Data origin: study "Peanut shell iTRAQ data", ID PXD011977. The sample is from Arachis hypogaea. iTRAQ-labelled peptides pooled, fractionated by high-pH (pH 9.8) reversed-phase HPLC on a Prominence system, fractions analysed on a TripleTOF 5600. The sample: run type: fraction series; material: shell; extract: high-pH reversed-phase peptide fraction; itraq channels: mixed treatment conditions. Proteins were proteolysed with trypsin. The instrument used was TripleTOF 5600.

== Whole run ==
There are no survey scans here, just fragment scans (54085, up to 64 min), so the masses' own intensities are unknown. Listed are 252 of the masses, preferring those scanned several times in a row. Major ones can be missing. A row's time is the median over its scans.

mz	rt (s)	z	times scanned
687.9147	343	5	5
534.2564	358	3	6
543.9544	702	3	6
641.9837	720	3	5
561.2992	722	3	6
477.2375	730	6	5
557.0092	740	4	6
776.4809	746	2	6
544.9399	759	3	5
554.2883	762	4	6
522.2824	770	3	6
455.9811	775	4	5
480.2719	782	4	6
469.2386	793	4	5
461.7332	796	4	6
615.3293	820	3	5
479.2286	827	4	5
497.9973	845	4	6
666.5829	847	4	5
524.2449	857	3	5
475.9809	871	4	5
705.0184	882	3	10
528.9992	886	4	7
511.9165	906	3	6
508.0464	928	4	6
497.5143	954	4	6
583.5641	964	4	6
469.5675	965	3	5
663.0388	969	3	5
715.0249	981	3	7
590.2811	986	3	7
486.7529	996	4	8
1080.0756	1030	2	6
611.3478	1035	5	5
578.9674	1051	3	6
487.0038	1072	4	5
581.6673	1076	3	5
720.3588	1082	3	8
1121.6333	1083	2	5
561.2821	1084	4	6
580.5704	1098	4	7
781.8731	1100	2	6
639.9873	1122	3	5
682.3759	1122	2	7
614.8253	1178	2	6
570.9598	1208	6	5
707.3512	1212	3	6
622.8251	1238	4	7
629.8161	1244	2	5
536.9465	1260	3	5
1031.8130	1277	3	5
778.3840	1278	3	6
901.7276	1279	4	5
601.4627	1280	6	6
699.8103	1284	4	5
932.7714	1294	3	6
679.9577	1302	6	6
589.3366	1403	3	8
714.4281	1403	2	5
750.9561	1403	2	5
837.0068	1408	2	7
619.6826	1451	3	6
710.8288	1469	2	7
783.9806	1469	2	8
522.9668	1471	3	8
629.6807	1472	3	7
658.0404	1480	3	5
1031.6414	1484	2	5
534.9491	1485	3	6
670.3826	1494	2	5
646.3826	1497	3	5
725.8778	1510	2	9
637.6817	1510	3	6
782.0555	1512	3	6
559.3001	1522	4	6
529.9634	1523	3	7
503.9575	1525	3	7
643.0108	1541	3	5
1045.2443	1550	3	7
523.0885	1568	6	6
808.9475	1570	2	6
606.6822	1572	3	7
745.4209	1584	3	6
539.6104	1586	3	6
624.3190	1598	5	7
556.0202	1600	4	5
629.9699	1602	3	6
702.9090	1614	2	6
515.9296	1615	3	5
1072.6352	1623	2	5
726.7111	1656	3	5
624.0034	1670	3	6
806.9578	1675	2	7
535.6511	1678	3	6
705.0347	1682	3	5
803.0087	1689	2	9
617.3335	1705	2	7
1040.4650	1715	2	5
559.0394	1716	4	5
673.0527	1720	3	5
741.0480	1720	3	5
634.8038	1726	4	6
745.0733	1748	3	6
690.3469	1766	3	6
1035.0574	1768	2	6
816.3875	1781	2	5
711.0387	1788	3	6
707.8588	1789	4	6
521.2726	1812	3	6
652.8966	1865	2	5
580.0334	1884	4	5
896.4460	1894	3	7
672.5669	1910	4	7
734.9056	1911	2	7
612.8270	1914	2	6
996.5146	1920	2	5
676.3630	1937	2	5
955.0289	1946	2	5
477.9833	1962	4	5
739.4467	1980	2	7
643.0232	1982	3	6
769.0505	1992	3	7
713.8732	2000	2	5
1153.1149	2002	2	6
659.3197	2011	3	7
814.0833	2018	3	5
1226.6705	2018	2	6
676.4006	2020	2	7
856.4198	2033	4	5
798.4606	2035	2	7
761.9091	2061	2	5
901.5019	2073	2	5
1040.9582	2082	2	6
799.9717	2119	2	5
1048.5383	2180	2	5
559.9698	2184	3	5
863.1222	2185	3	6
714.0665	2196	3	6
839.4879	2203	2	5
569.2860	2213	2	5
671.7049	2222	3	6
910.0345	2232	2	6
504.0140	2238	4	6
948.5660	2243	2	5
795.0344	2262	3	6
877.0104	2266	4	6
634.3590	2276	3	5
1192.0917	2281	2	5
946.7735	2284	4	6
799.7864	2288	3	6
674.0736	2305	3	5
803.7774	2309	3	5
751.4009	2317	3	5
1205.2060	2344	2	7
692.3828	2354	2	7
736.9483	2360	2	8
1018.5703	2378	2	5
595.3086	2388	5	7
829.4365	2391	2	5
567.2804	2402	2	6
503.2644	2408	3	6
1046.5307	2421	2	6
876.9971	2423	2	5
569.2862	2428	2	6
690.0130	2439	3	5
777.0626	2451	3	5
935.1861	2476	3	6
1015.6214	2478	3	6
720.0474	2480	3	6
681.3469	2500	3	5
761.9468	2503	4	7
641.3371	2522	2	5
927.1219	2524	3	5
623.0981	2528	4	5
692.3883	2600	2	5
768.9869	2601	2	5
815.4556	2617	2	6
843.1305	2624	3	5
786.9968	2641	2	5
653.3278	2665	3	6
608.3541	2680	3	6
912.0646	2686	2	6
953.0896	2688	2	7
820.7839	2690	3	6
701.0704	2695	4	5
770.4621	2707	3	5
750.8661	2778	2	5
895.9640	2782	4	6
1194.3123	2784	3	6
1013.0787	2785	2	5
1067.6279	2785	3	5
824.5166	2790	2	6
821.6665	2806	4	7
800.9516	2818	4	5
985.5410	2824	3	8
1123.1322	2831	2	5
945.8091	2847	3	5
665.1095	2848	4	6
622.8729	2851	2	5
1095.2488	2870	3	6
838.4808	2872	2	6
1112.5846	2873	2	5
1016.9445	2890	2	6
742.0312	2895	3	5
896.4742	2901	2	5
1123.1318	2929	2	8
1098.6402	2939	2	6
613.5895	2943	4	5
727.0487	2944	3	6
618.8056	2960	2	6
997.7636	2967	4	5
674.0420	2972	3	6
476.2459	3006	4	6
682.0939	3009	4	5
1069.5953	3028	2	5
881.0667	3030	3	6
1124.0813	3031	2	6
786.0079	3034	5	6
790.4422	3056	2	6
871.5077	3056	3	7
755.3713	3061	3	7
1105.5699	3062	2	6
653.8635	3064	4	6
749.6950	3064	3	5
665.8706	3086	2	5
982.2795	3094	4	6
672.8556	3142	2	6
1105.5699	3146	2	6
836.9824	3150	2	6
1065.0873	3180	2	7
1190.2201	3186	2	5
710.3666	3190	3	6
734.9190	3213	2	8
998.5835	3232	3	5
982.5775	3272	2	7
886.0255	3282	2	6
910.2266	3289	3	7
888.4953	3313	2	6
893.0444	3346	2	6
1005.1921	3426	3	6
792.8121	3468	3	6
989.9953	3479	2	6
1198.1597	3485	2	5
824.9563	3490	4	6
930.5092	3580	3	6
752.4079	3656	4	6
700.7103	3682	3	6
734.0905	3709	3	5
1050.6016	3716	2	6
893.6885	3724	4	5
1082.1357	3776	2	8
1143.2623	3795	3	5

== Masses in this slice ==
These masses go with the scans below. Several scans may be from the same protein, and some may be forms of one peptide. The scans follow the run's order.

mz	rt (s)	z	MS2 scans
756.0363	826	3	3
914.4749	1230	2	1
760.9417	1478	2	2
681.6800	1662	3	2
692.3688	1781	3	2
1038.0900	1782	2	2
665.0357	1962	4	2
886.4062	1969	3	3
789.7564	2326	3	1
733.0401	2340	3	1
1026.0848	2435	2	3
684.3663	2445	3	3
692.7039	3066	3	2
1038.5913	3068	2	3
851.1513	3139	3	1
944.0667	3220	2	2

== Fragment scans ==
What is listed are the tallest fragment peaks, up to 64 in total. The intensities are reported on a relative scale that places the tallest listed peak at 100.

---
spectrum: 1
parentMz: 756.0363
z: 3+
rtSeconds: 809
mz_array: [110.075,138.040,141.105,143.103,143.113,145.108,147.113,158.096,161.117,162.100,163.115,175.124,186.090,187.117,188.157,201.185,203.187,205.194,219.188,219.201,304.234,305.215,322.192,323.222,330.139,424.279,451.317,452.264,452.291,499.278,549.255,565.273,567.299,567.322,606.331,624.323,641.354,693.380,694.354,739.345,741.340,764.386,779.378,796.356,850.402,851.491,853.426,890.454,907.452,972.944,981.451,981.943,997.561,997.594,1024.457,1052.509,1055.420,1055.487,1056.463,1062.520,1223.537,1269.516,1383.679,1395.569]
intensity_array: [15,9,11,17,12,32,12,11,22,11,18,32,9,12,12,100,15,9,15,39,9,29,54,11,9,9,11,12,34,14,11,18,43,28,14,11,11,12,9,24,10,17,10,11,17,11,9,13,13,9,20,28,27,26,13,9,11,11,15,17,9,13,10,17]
Sequences that fit:
1. [iTRAQ8plex]-FDGDGSGDVDK[iTRAQ8plex]NEFR 99%
From: EF-hand domain-containing protein (Ahy_A01g003983, A0A445EUE7)
Interpreted peaks: 322.192 (y2), 565.273 (y4), 997.561 (y5), 499.278 (y5++), 606.331 (y7++), 1383.679 (y9), 764.386 (y11++), 850.402 (y13++), 567.299 (b2), 624.323 (b3), 739.345 (b4), 796.356 (b5), 1269.516 (b10), 972.944 (b13++), 424.279 (a1)

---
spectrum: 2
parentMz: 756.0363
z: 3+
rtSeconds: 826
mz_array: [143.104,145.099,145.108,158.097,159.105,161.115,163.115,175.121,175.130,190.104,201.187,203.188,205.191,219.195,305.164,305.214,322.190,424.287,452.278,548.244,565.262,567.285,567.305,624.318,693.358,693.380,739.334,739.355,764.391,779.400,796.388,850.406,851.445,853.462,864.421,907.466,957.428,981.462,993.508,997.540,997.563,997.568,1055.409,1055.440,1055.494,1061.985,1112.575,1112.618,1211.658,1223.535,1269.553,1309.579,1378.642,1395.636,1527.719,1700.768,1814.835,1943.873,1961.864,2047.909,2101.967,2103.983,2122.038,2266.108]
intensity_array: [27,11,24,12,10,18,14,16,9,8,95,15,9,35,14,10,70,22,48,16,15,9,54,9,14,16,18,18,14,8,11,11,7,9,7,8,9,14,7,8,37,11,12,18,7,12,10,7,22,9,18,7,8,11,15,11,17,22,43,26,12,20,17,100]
The same precursor as scan 1 and at about the same time. Shared peaks include that scan's b2, b3, b4, y2, y4, y5, y11++ and y13++.
Sequences that fit:
1. [iTRAQ8plex]-FDGDGSGDVDK[iTRAQ8plex]NEFR 99%
From: EF-hand domain-containing protein (Ahy_A01g003983, A0A445EUE7)
Interpreted peaks: 175.121 (y1), 322.190 (y2), 565.262 (y4), 997.568 (y5), 1112.618 (y6), 1211.658 (y7), 764.391 (y11++), 850.406 (y13++), 1814.835 (y14), 452.278 (b1), 567.305 (b2), 624.318 (b3), 739.355 (b4), 796.388 (b5), 1055.440 (b8), 1269.553 (b10), 851.445 (b11++), 305.164 (y2-NH3), 548.244 (y4-NH3), 424.287 (a1), 2266.108 (precursor), 305.214 (intact tag)

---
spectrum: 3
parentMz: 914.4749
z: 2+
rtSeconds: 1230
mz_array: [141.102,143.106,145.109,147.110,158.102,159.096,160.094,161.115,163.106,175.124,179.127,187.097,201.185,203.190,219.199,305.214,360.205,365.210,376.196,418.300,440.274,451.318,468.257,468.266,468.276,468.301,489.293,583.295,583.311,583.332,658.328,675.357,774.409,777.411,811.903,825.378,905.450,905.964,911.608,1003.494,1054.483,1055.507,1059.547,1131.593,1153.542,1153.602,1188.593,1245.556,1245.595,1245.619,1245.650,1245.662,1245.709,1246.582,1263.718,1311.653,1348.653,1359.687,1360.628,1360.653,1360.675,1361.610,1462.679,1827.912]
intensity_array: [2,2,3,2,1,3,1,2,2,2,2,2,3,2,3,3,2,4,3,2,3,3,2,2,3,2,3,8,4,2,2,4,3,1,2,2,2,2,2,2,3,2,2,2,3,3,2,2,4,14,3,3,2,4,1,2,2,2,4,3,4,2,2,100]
Sequences that fit:
1. [iTRAQ8plex]-YDGGGATQVWLGSGR 90%
From: DUF7906 domain-containing protein (Ahy_B01g055514, A0A445AWC6)
Interpreted peaks: 376.196 (y4), 675.357 (y6), 1131.593 (y11), 1188.593 (y12), 1245.619 (y13), 1360.653 (y14), 468.276 (b1), 583.295 (b2), 1153.602 (b9), 658.328 (y6-NH3), 440.274 (a1), 905.450 (precursor-H2O++), 905.964 (precursor-NH3++), 305.214 (intact tag)

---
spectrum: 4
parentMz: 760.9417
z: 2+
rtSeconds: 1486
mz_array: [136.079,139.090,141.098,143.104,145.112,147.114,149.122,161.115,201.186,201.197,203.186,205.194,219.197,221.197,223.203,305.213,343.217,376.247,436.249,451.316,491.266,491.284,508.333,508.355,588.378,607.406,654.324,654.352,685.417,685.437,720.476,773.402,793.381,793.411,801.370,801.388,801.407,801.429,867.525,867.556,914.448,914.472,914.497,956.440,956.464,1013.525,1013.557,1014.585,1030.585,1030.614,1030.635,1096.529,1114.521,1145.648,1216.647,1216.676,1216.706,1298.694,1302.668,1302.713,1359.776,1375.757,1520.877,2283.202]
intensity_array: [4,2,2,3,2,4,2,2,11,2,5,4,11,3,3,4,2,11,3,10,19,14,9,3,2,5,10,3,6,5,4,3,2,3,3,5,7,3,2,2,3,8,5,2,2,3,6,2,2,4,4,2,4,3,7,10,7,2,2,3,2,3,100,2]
Sequences that fit:
1. [iTRAQ8plex]-ADYFLVGK[iTRAQ8plex] 99%
From: Alpha-1,4 glucan phosphorylase (Ahy_A10g047551, A0A445B2U3)
Interpreted peaks: 451.316 (y1), 508.333 (y2), 607.406 (y3), 867.556 (y5), 1030.614 (y6), 1145.648 (y7), 376.247 (b1), 491.284 (b2), 801.407 (b4), 914.497 (b5), 1013.557 (b6), 1520.877 (precursor), 305.213 (intact tag)

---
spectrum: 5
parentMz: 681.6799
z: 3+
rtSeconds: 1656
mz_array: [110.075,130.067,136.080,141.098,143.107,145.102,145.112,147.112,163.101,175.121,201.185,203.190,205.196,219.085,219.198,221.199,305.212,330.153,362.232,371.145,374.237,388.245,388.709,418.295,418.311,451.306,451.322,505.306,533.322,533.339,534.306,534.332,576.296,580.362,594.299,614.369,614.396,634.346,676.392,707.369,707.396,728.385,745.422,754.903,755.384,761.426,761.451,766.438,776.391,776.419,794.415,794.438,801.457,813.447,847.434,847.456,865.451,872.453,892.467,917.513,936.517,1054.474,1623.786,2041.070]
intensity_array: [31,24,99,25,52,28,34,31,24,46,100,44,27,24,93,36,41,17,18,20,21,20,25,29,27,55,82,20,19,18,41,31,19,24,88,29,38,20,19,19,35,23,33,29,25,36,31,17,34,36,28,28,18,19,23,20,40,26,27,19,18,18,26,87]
Sequences that fit:
1. [iTRAQ8plex]-SSDLSAASQMFYK[iTRAQ8plex] 99%
From: V-SNARE coiled-coil homology domain-containing protein (Ahy_B01g055213, A0A445AVJ8)
Interpreted peaks: 451.322 (y1), 761.451 (y3), 594.299 (b3), 707.396 (b4), 794.415 (b5), 865.451 (b6), 576.296 (b3-H2O), 776.419 (b5-H2O), 847.456 (b6-H2O), 305.212 (intact tag)

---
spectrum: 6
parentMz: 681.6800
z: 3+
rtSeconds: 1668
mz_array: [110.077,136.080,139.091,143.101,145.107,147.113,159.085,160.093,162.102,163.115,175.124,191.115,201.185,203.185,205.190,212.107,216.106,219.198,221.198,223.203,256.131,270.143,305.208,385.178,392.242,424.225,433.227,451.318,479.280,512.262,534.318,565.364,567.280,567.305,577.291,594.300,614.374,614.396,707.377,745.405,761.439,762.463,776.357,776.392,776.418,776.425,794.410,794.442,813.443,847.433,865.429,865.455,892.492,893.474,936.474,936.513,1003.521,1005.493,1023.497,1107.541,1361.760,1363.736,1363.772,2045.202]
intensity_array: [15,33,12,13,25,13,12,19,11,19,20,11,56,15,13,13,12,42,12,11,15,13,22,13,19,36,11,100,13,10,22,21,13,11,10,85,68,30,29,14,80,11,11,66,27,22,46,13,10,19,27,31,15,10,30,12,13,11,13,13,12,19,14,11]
Same precursor as scan 5 and at about the same time. The peaks in common include scan 5's b3, b5, b6, y1 and y3.
Sequences that fit:
1. [iTRAQ8plex]-SSDLSAASQMFYK[iTRAQ8plex] 99%
From: V-SNARE coiled-coil homology domain-containing protein (Ahy_B01g055213, A0A445AVJ8)
Interpreted peaks: 451.318 (y1), 614.374 (y2), 761.439 (y3), 892.492 (y4), 392.242 (b1), 479.280 (b2), 594.300 (b3), 707.377 (b4), 794.410 (b5), 865.455 (b6), 936.474 (b7), 1003.521 (y5-NH3), 776.418 (b5-H2O), 847.433 (b6-H2O), 1005.493 (b8-H2O), 305.208 (intact tag)

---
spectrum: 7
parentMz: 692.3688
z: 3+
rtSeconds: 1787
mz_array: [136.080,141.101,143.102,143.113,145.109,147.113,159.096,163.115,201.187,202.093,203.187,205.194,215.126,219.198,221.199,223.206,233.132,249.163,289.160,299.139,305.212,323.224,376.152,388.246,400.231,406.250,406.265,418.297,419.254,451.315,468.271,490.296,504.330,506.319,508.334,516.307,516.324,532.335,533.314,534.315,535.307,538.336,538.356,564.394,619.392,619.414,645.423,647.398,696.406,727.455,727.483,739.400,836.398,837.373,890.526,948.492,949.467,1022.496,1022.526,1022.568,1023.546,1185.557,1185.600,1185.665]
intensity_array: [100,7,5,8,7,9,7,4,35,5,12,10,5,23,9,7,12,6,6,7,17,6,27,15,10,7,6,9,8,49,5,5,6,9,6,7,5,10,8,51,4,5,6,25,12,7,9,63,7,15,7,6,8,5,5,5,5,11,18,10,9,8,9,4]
Sequences that fit:
1. [iTRAQ8plex]-TQLPYDYYYLK[iTRAQ8plex] 99%
From: Transmembrane 9 superfamily member (Ahy_B09g095194, A0A444XD67)
Interpreted peaks: 451.315 (y1), 564.394 (y2), 727.455 (y3), 890.526 (y4), 406.265 (b1), 534.315 (b2), 647.398 (b3), 1022.526 (b6), 1185.600 (b7), 516.307 (b2-H2O), 506.319 (a2), 619.414 (a3), 305.212 (intact tag)

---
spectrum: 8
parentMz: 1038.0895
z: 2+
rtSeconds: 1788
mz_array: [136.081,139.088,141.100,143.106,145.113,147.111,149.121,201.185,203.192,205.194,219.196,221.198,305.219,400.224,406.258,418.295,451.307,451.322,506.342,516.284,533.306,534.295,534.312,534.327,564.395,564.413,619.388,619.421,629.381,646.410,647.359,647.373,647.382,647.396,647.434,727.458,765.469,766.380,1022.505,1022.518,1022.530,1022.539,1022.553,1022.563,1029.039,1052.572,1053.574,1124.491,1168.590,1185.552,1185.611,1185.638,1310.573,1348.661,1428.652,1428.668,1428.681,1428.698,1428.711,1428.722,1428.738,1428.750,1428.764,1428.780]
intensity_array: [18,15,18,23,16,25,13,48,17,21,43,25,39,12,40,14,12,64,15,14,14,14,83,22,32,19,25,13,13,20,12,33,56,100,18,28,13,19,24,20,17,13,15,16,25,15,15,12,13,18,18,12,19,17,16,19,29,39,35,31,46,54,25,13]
The same neutral mass as scan 7, at another charge and at about the same time. Recurring here: scan 7's b1, b2, b3, b6, b7, y1, y2 and y3.
Sequences that fit:
1. [iTRAQ8plex]-TQLPYDYYYLK[iTRAQ8plex] 99%
From: Transmembrane 9 superfamily member (Ahy_B09g095194, A0A444XD67)
Interpreted peaks: 451.322 (y1), 564.395 (y2), 727.458 (y3), 1053.574 (y5), 1428.738 (y8), 406.258 (b1), 534.312 (b2), 647.396 (b3), 1022.539 (b6), 1185.611 (b7), 1348.661 (b8), 629.381 (b3-H2O), 1168.590 (b7-NH3), 1029.039 (precursor-H2O++)

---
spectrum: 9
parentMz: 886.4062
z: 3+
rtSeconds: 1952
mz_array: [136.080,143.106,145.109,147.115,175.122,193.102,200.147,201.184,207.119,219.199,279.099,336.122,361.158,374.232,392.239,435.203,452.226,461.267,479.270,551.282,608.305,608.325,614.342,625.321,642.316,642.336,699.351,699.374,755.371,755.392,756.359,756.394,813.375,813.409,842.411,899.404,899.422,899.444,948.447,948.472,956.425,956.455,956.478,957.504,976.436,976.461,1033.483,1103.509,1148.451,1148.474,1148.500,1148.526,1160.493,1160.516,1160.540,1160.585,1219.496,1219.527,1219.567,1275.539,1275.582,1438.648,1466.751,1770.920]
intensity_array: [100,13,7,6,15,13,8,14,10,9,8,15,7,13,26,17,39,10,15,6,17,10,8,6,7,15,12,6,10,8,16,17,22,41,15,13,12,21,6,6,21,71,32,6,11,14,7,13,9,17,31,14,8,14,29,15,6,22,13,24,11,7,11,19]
Sequences that fit:
1. [iTRAQ8plex]-SSYGGGYGDAYDGFGGSFGVGGYR 99%
From: RRM domain-containing protein (Ahy_B05g074493, A0A444YZ31)
Interpreted peaks: 452.226 (y4), 608.325 (y6), 755.392 (y7), 842.411 (y8), 899.444 (y9), 956.455 (y10), 1103.509 (y11), 1160.540 (y12), 1275.582 (y13), 1438.648 (y14), 392.239 (b1), 479.270 (b2), 642.336 (b3), 699.351 (b4), 756.394 (b5), 813.409 (b6), 976.461 (b7), 1033.483 (b8), 1148.526 (b9), 1219.567 (b10), 435.203 (y4-NH3), 461.267 (b2-H2O), 614.342 (a3), 948.472 (a7), 279.099 (internal-YD)

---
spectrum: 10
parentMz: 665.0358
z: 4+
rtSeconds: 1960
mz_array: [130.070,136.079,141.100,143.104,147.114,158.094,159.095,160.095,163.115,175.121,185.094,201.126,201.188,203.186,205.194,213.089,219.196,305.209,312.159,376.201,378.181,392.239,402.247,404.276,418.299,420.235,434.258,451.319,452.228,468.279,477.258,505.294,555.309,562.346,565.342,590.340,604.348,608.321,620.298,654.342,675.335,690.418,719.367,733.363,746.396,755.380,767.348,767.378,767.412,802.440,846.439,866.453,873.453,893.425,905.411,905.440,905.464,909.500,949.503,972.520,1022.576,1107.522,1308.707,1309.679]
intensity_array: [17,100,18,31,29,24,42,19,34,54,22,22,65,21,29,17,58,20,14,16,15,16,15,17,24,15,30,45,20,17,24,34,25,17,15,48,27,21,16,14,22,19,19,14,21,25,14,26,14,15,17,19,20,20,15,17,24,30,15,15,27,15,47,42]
The same neutral mass as scan 9, in a different charge state and at about the same time. The peaks in common include scan 9's b1, y4, y6 and y7.
Sequences that fit:
1. [iTRAQ8plex]-SSYGGGYGDAYDGFGGSFGVGGYR 60%
From: RRM domain-containing protein (Ahy_B05g074493, A0A444YZ31), if the peptide is right
Interpreted peaks: 175.121 (y1), 452.228 (y4), 608.321 (y6), 755.380 (y7), 392.239 (b1), 158.094 (y1-NH3), 378.181 (y3-NH3), 136.079 (imm. Y)

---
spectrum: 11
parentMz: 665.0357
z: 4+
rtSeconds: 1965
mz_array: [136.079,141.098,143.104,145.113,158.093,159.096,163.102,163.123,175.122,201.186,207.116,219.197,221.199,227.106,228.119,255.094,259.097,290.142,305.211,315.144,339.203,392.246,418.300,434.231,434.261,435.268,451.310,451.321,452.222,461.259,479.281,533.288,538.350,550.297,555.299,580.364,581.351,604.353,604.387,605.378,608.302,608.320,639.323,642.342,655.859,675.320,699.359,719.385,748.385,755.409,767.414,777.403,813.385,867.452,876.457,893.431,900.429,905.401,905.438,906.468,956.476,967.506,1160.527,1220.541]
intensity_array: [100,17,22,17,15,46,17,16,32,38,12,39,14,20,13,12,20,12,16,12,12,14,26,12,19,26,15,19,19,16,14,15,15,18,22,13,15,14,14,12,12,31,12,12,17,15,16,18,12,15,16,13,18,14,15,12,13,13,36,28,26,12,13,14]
The same neutral mass as scan 9, in a different charge state and at about the same time. Recurring here: that scan's b1, b2, b3, b4, y4, y6, y10 and y12.
Sequences that fit:
1. [iTRAQ8plex]-SSYGGGYGDAYDGFGGSFGVGGYR 90%
From: RRM domain-containing protein (Ahy_B05g074493, A0A444YZ31)
Interpreted peaks: 175.122 (y1), 452.222 (y4), 608.320 (y6), 956.476 (y10), 1160.527 (y12), 392.246 (b1), 479.281 (b2), 642.342 (b3), 699.359 (b4), 158.093 (y1-NH3), 461.259 (b2-H2O), 305.211 (intact tag)

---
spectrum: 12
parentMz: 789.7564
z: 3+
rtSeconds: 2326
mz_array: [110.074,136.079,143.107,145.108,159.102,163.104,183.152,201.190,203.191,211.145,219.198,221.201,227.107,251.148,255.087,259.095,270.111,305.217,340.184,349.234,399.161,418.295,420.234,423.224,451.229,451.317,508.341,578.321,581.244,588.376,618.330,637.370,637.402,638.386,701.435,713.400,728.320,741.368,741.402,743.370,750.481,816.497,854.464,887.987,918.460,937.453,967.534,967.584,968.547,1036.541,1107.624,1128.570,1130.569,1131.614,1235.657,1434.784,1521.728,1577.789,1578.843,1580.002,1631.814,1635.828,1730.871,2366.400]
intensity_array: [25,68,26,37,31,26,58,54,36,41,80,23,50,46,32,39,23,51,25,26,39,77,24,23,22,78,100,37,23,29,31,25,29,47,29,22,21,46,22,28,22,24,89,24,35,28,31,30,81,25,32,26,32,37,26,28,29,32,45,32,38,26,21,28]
Sequences that fit:
1. [iTRAQ8plex]-IC[Carbamidomethyl]YILYPGDESIEGK[iTRAQ8plex] via the M+2 peak 99%
From: Alpha-1,4 glucan phosphorylase (Ahy_A10g047551, A0A445B2U3)
Interpreted peaks: 451.317 (y1), 508.341 (y2), 637.370 (y3), 750.481 (y4), 1235.657 (y9), 618.330 (y9++), 418.295 (b1), 578.321 (b2), 741.402 (b3), 854.464 (b4), 713.400 (a3)

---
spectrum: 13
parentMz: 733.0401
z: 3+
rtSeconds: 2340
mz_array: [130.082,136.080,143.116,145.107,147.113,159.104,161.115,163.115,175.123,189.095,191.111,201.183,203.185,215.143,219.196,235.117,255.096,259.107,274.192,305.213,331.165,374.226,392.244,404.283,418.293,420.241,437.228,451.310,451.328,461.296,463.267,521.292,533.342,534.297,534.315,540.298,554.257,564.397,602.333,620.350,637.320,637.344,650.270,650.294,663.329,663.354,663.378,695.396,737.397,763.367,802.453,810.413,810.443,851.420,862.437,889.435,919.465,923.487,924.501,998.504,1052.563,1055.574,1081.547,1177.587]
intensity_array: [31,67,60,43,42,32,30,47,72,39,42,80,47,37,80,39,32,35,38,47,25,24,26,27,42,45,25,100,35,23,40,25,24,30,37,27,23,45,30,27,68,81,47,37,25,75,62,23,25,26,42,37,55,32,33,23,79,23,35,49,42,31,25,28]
Sequences that fit:
1. [iTRAQ8plex]-SAAEFLEM[Oxidation]FDVPHEVR 99%
From: phosphoribosylaminoimidazole carboxylase (Ahy_B09g097121, A0A444XNG7)
Interpreted peaks: 274.192 (y2), 540.298 (y4), 637.344 (y5), 851.420 (y7), 998.504 (y8), 392.244 (b1), 534.315 (b3), 663.354 (b4), 810.443 (b5), 1052.563 (b7), 1081.547 (y9-CH4SO), 305.213 (intact tag)

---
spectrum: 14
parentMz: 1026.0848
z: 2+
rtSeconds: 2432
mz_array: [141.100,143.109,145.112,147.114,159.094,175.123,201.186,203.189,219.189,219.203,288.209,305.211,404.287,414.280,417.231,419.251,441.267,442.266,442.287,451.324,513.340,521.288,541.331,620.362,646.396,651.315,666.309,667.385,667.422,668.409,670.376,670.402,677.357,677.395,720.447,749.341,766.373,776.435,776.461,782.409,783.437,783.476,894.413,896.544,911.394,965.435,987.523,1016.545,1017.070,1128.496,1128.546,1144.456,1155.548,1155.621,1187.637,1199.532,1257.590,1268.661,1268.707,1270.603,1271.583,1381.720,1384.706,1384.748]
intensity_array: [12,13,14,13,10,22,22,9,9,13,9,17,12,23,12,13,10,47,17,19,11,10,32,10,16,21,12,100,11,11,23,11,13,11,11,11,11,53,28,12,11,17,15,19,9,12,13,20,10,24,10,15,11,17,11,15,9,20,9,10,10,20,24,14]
Sequences that fit:
1. [iTRAQ8plex]-HVEIIEMIDHELIR 99%
From: Alpha-1,4 glucan phosphorylase (Ahy_A10g047551, A0A445B2U3)
Interpreted peaks: 667.385 (y5), 782.409 (y6), 1268.661 (y10), 1381.720 (y11), 442.266 (b1), 541.331 (b2), 670.376 (b3), 896.544 (b5), 1384.748 (b9), 414.280 (a1), 513.340 (a2), 1017.070 (precursor-H2O++), 305.211 (intact tag)

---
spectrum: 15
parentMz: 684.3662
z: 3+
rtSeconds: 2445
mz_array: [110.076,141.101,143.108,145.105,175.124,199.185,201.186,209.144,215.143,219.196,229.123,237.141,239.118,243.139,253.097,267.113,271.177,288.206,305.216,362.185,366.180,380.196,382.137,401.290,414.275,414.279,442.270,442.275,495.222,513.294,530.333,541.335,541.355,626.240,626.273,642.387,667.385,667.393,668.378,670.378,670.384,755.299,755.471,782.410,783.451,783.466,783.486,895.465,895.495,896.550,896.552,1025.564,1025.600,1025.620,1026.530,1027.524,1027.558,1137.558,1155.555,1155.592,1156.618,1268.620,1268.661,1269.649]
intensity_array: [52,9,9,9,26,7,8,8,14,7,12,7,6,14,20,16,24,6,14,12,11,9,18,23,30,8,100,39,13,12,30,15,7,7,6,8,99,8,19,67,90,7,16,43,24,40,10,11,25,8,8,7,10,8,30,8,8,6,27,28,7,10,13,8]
The same neutral mass as scan 14, in a different charge state and at about the same time. Recurring here: scan 14's b1, b2, b3, b5, y5, y6 and y10.
Sequences that fit:
1. [iTRAQ8plex]-HVEIIEMIDHELIR 99%
From: Alpha-1,4 glucan phosphorylase (Ahy_A10g047551, A0A445B2U3)
Interpreted peaks: 288.206 (y2), 401.290 (y3), 530.333 (y4), 667.385 (y5), 782.410 (y6), 895.495 (y7), 1026.530 (y8), 1155.592 (y9), 1268.661 (y10), 442.270 (b1), 541.335 (b2), 271.177 (b2++), 670.384 (b3), 783.466 (b4), 896.550 (b5), 1025.600 (b6), 513.294 (b6++), 1156.618 (b7), 1137.558 (y9-H2O), 414.275 (a1), 642.387 (a3), 755.471 (a4), 382.137 (internal-DHE), 495.222 (internal-IDHE)

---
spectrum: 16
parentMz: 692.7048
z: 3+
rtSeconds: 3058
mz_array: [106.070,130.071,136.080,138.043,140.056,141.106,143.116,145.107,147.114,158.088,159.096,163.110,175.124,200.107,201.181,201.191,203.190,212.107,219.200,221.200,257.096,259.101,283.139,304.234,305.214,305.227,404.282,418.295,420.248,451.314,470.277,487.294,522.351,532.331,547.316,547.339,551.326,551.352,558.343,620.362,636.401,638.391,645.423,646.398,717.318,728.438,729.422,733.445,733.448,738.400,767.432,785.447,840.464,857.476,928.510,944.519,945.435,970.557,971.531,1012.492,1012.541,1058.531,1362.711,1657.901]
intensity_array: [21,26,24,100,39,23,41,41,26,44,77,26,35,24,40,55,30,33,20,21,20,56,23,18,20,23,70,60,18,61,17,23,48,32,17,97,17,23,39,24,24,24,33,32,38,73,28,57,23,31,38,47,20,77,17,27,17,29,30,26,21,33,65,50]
Sequences that fit:
1. [iTRAQ8plex]-VFSFWLSGDPNAK[iTRAQ8plex] 99%
From: Aspartic proteinase (Ahy_B06g080879, A0A444YJE1)
Interpreted peaks: 451.314 (y1), 522.351 (y2), 636.401 (y3), 733.448 (y4), 404.282 (b1), 551.352 (b2), 638.391 (b3), 785.447 (b4), 971.531 (b5), 620.362 (b3-H2O), 767.432 (b4-H2O), 305.214 (intact tag)

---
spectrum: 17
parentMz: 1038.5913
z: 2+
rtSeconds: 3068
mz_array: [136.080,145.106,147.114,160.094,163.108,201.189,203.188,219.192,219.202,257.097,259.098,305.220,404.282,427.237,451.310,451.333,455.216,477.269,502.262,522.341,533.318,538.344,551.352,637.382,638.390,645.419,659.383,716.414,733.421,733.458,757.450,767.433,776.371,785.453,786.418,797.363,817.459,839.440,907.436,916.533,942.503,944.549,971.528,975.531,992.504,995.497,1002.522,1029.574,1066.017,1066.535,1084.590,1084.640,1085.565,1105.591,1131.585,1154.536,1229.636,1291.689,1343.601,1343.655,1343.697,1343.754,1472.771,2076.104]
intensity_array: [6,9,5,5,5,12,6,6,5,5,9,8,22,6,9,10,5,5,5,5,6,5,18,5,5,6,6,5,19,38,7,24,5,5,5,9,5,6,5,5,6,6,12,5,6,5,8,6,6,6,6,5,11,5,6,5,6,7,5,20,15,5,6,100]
Same neutral mass as scan 16, in a different charge state and at about the same time. The peaks in common include scan 16's b1, b2, b3, b4, b5, y1 and y4.
Sequences that fit:
1. [iTRAQ8plex]-VFSFWLSGDPNAK[iTRAQ8plex] 99%
From: Aspartic proteinase (Ahy_B06g080879, A0A444YJE1)
Interpreted peaks: 451.310 (y1), 733.458 (y4), 1291.689 (y9), 404.282 (b1), 551.352 (b2), 638.390 (b3), 785.453 (b4), 971.528 (b5), 1343.697 (b9), 716.414 (y4-NH3), 767.433 (b4-H2O), 1029.574 (precursor-H2O++)

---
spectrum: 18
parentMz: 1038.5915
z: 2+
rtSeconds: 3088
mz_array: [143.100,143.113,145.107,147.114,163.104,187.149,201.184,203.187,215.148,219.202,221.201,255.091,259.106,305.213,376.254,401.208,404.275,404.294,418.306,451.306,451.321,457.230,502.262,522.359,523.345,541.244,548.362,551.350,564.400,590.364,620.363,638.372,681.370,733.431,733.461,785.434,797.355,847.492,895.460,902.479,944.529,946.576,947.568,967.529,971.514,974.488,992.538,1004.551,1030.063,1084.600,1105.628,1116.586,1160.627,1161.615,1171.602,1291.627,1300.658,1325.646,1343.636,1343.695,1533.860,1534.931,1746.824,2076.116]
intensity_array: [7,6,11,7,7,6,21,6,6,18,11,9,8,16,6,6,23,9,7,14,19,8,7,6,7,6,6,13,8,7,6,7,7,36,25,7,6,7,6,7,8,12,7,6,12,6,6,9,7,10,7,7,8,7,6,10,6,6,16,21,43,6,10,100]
The same precursor as scan 17 and at about the same time. The peaks in common include scan 17's b1, b2, b4, b5, b9, y1 and y4.
Sequences that fit:
1. [iTRAQ8plex]-VFSFWLSGDPNAK[iTRAQ8plex] 99%
From: Aspartic proteinase (Ahy_B06g080879, A0A444YJE1)
Interpreted peaks: 451.321 (y1), 522.359 (y2), 733.461 (y4), 992.538 (y7), 1105.628 (y8), 404.275 (b1), 551.350 (b2), 638.372 (b3), 785.434 (b4), 971.514 (b5), 1084.600 (b6), 1343.695 (b9), 620.363 (b3-H2O), 523.345 (a2), 1030.063 (precursor-NH3++), 305.213 (intact tag)

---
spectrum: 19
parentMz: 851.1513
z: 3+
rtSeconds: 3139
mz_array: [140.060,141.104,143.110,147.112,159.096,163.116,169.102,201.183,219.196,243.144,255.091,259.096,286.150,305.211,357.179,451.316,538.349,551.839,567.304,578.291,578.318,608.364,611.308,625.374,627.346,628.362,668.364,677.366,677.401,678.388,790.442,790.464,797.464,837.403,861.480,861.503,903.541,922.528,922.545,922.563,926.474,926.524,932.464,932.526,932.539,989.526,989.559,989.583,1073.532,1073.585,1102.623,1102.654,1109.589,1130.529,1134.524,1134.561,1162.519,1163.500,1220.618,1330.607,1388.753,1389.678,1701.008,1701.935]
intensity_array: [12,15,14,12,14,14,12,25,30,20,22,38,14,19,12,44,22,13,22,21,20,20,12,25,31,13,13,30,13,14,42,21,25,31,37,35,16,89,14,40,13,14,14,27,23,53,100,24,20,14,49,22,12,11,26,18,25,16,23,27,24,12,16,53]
Sequences that fit:
1. [iTRAQ8plex]-SADVLAAGLLEVADPSLSSK[iTRAQ8plex] 99%
From: DUF7906 domain-containing protein (Ahy_B01g055514, A0A445AWC6)
Interpreted peaks: 451.316 (y1), 538.349 (y2), 625.374 (y3), 922.545 (y6), 578.318 (b3), 677.366 (b4), 790.464 (b5), 861.503 (b6), 932.539 (b7), 989.559 (b8), 1102.654 (b9), 608.364 (y3-NH3), 305.211 (intact tag)

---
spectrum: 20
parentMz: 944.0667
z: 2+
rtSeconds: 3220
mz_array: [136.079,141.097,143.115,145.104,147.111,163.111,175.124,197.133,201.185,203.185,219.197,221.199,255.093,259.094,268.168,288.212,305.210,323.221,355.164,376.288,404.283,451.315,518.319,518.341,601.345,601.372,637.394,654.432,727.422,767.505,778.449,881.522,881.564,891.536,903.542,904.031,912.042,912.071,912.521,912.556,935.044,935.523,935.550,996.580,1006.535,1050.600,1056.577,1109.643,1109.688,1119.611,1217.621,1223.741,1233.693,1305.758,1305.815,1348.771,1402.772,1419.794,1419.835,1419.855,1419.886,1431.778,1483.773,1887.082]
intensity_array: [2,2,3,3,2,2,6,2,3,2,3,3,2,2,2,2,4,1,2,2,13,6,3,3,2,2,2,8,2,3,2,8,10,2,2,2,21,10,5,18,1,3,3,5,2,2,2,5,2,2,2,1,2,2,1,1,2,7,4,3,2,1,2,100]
Sequences that fit:
1. [iTRAQ8plex]-VNM[Oxidation]ILDNLPVAVLR 99%
From: Transmembrane 9 superfamily member (Ahy_B09g095194, A0A444XD67)
Interpreted peaks: 654.432 (y6), 767.505 (y7), 881.564 (y8), 996.580 (y9), 1109.688 (y10), 404.283 (b1), 518.319 (b2), 778.449 (b4), 891.536 (b5), 1006.535 (b6), 1233.693 (b8), 637.394 (y6-NH3), 1419.835 (y13-CH4SO), 376.288 (a1), 935.044 (precursor-H2O++), 935.550 (precursor-NH3++)

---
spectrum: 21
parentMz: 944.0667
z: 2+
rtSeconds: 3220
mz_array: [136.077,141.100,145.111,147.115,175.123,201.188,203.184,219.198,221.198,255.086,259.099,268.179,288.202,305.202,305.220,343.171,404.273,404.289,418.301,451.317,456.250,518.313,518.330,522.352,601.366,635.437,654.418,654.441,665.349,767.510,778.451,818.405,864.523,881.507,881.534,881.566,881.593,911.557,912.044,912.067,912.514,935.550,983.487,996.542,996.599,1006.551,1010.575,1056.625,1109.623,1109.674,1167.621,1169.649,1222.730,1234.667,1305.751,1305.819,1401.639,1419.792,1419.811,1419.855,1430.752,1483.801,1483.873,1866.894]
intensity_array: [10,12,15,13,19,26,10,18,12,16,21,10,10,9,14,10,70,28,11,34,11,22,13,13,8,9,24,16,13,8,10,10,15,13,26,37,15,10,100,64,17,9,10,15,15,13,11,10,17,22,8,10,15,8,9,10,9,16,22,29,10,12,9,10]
The same precursor as scan 20 and at about the same time. Recurring here: scan 20's b2, b4, b6, y6, y7, y8, y9 and y10.
Sequences that fit:
1. [iTRAQ8plex]-VNM[Oxidation]ILDNLPVAVLR 99%
From: Transmembrane 9 superfamily member (Ahy_B09g095194, A0A444XD67)
Interpreted peaks: 288.202 (y2), 654.441 (y6), 767.510 (y7), 881.566 (y8), 996.599 (y9), 1109.674 (y10), 1222.730 (y11), 1483.801 (y13), 404.273 (b1), 518.330 (b2), 665.349 (b3), 778.451 (b4), 1006.551 (b6), 864.523 (y8-NH3), 935.550 (precursor-NH3++)

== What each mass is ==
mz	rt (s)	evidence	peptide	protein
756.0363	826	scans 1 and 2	[iTRAQ8plex]-FDGDGSGDVDK[iTRAQ8plex]NEFR	EF-hand domain-containing protein (A0A445EUE7)
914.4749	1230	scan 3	[iTRAQ8plex]-YDGGGATQVWLGSGR	DUF7906 domain-containing protein (A0A445AWC6)
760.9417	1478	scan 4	[iTRAQ8plex]-ADYFLVGK[iTRAQ8plex]	Alpha-1,4 glucan phosphorylase (A0A445B2U3)
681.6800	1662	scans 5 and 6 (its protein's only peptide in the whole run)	[iTRAQ8plex]-SSDLSAASQMFYK[iTRAQ8plex]	V-SNARE coiled-coil homology domain-containing protein (A0A445AVJ8) (rests on one peptide)
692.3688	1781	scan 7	[iTRAQ8plex]-TQLPYDYYYLK[iTRAQ8plex]	Transmembrane 9 superfamily member (A0A444XD67)
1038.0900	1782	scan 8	[iTRAQ8plex]-TQLPYDYYYLK[iTRAQ8plex]	Transmembrane 9 superfamily member (A0A444XD67)
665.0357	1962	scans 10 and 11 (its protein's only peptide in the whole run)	[iTRAQ8plex]-SSYGGGYGDAYDGFGGSFGVGGYR	RRM domain-containing protein (A0A444YZ31) (rests on one peptide)
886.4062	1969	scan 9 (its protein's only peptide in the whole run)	[iTRAQ8plex]-SSYGGGYGDAYDGFGGSFGVGGYR	RRM domain-containing protein (A0A444YZ31) (rests on one peptide)
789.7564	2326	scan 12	[iTRAQ8plex]-IC[Carbamidomethyl]YILYPGDESIEGK[iTRAQ8plex] via the M+2 peak	Alpha-1,4 glucan phosphorylase (A0A445B2U3)
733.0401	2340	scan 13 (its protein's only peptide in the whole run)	[iTRAQ8plex]-SAAEFLEM[Oxidation]FDVPHEVR	phosphoribosylaminoimidazole carboxylase (A0A444XNG7) (rests on one peptide)
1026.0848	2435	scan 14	[iTRAQ8plex]-HVEIIEMIDHELIR	Alpha-1,4 glucan phosphorylase (A0A445B2U3)
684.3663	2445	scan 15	[iTRAQ8plex]-HVEIIEMIDHELIR	Alpha-1,4 glucan phosphorylase (A0A445B2U3)
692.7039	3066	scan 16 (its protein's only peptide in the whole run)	[iTRAQ8plex]-VFSFWLSGDPNAK[iTRAQ8plex]	Aspartic proteinase (A0A444YJE1) (rests on one peptide)
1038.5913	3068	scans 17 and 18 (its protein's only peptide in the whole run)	[iTRAQ8plex]-VFSFWLSGDPNAK[iTRAQ8plex]	Aspartic proteinase (A0A444YJE1) (rests on one peptide)
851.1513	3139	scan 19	[iTRAQ8plex]-SADVLAAGLLEVADPSLSSK[iTRAQ8plex]	DUF7906 domain-containing protein (A0A445AWC6)
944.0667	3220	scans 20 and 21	[iTRAQ8plex]-VNM[Oxidation]ILDNLPVAVLR	Transmembrane 9 superfamily member (A0A444XD67)

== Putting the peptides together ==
- Scans 3 and 19: 2 peptides of DUF7906 domain-containing protein (Ahy_B01g055514, A0A445AWC6). These scans cover residues 248-262 and 444-463 of its 830 residues.
- Scans 4, 12, 14 and 15: 3 peptides of Alpha-1,4 glucan phosphorylase (Ahy_A10g047551, A0A445B2U3). These scans cover residues 356-370, 475-488 and 916-923 of its 981 residues.
- Scans 7, 8, 20 and 21: 2 peptides of Transmembrane 9 superfamily member (Ahy_B09g095194, A0A444XD67). These scans cover residues 139-149 and 213-226 of its 724 residues.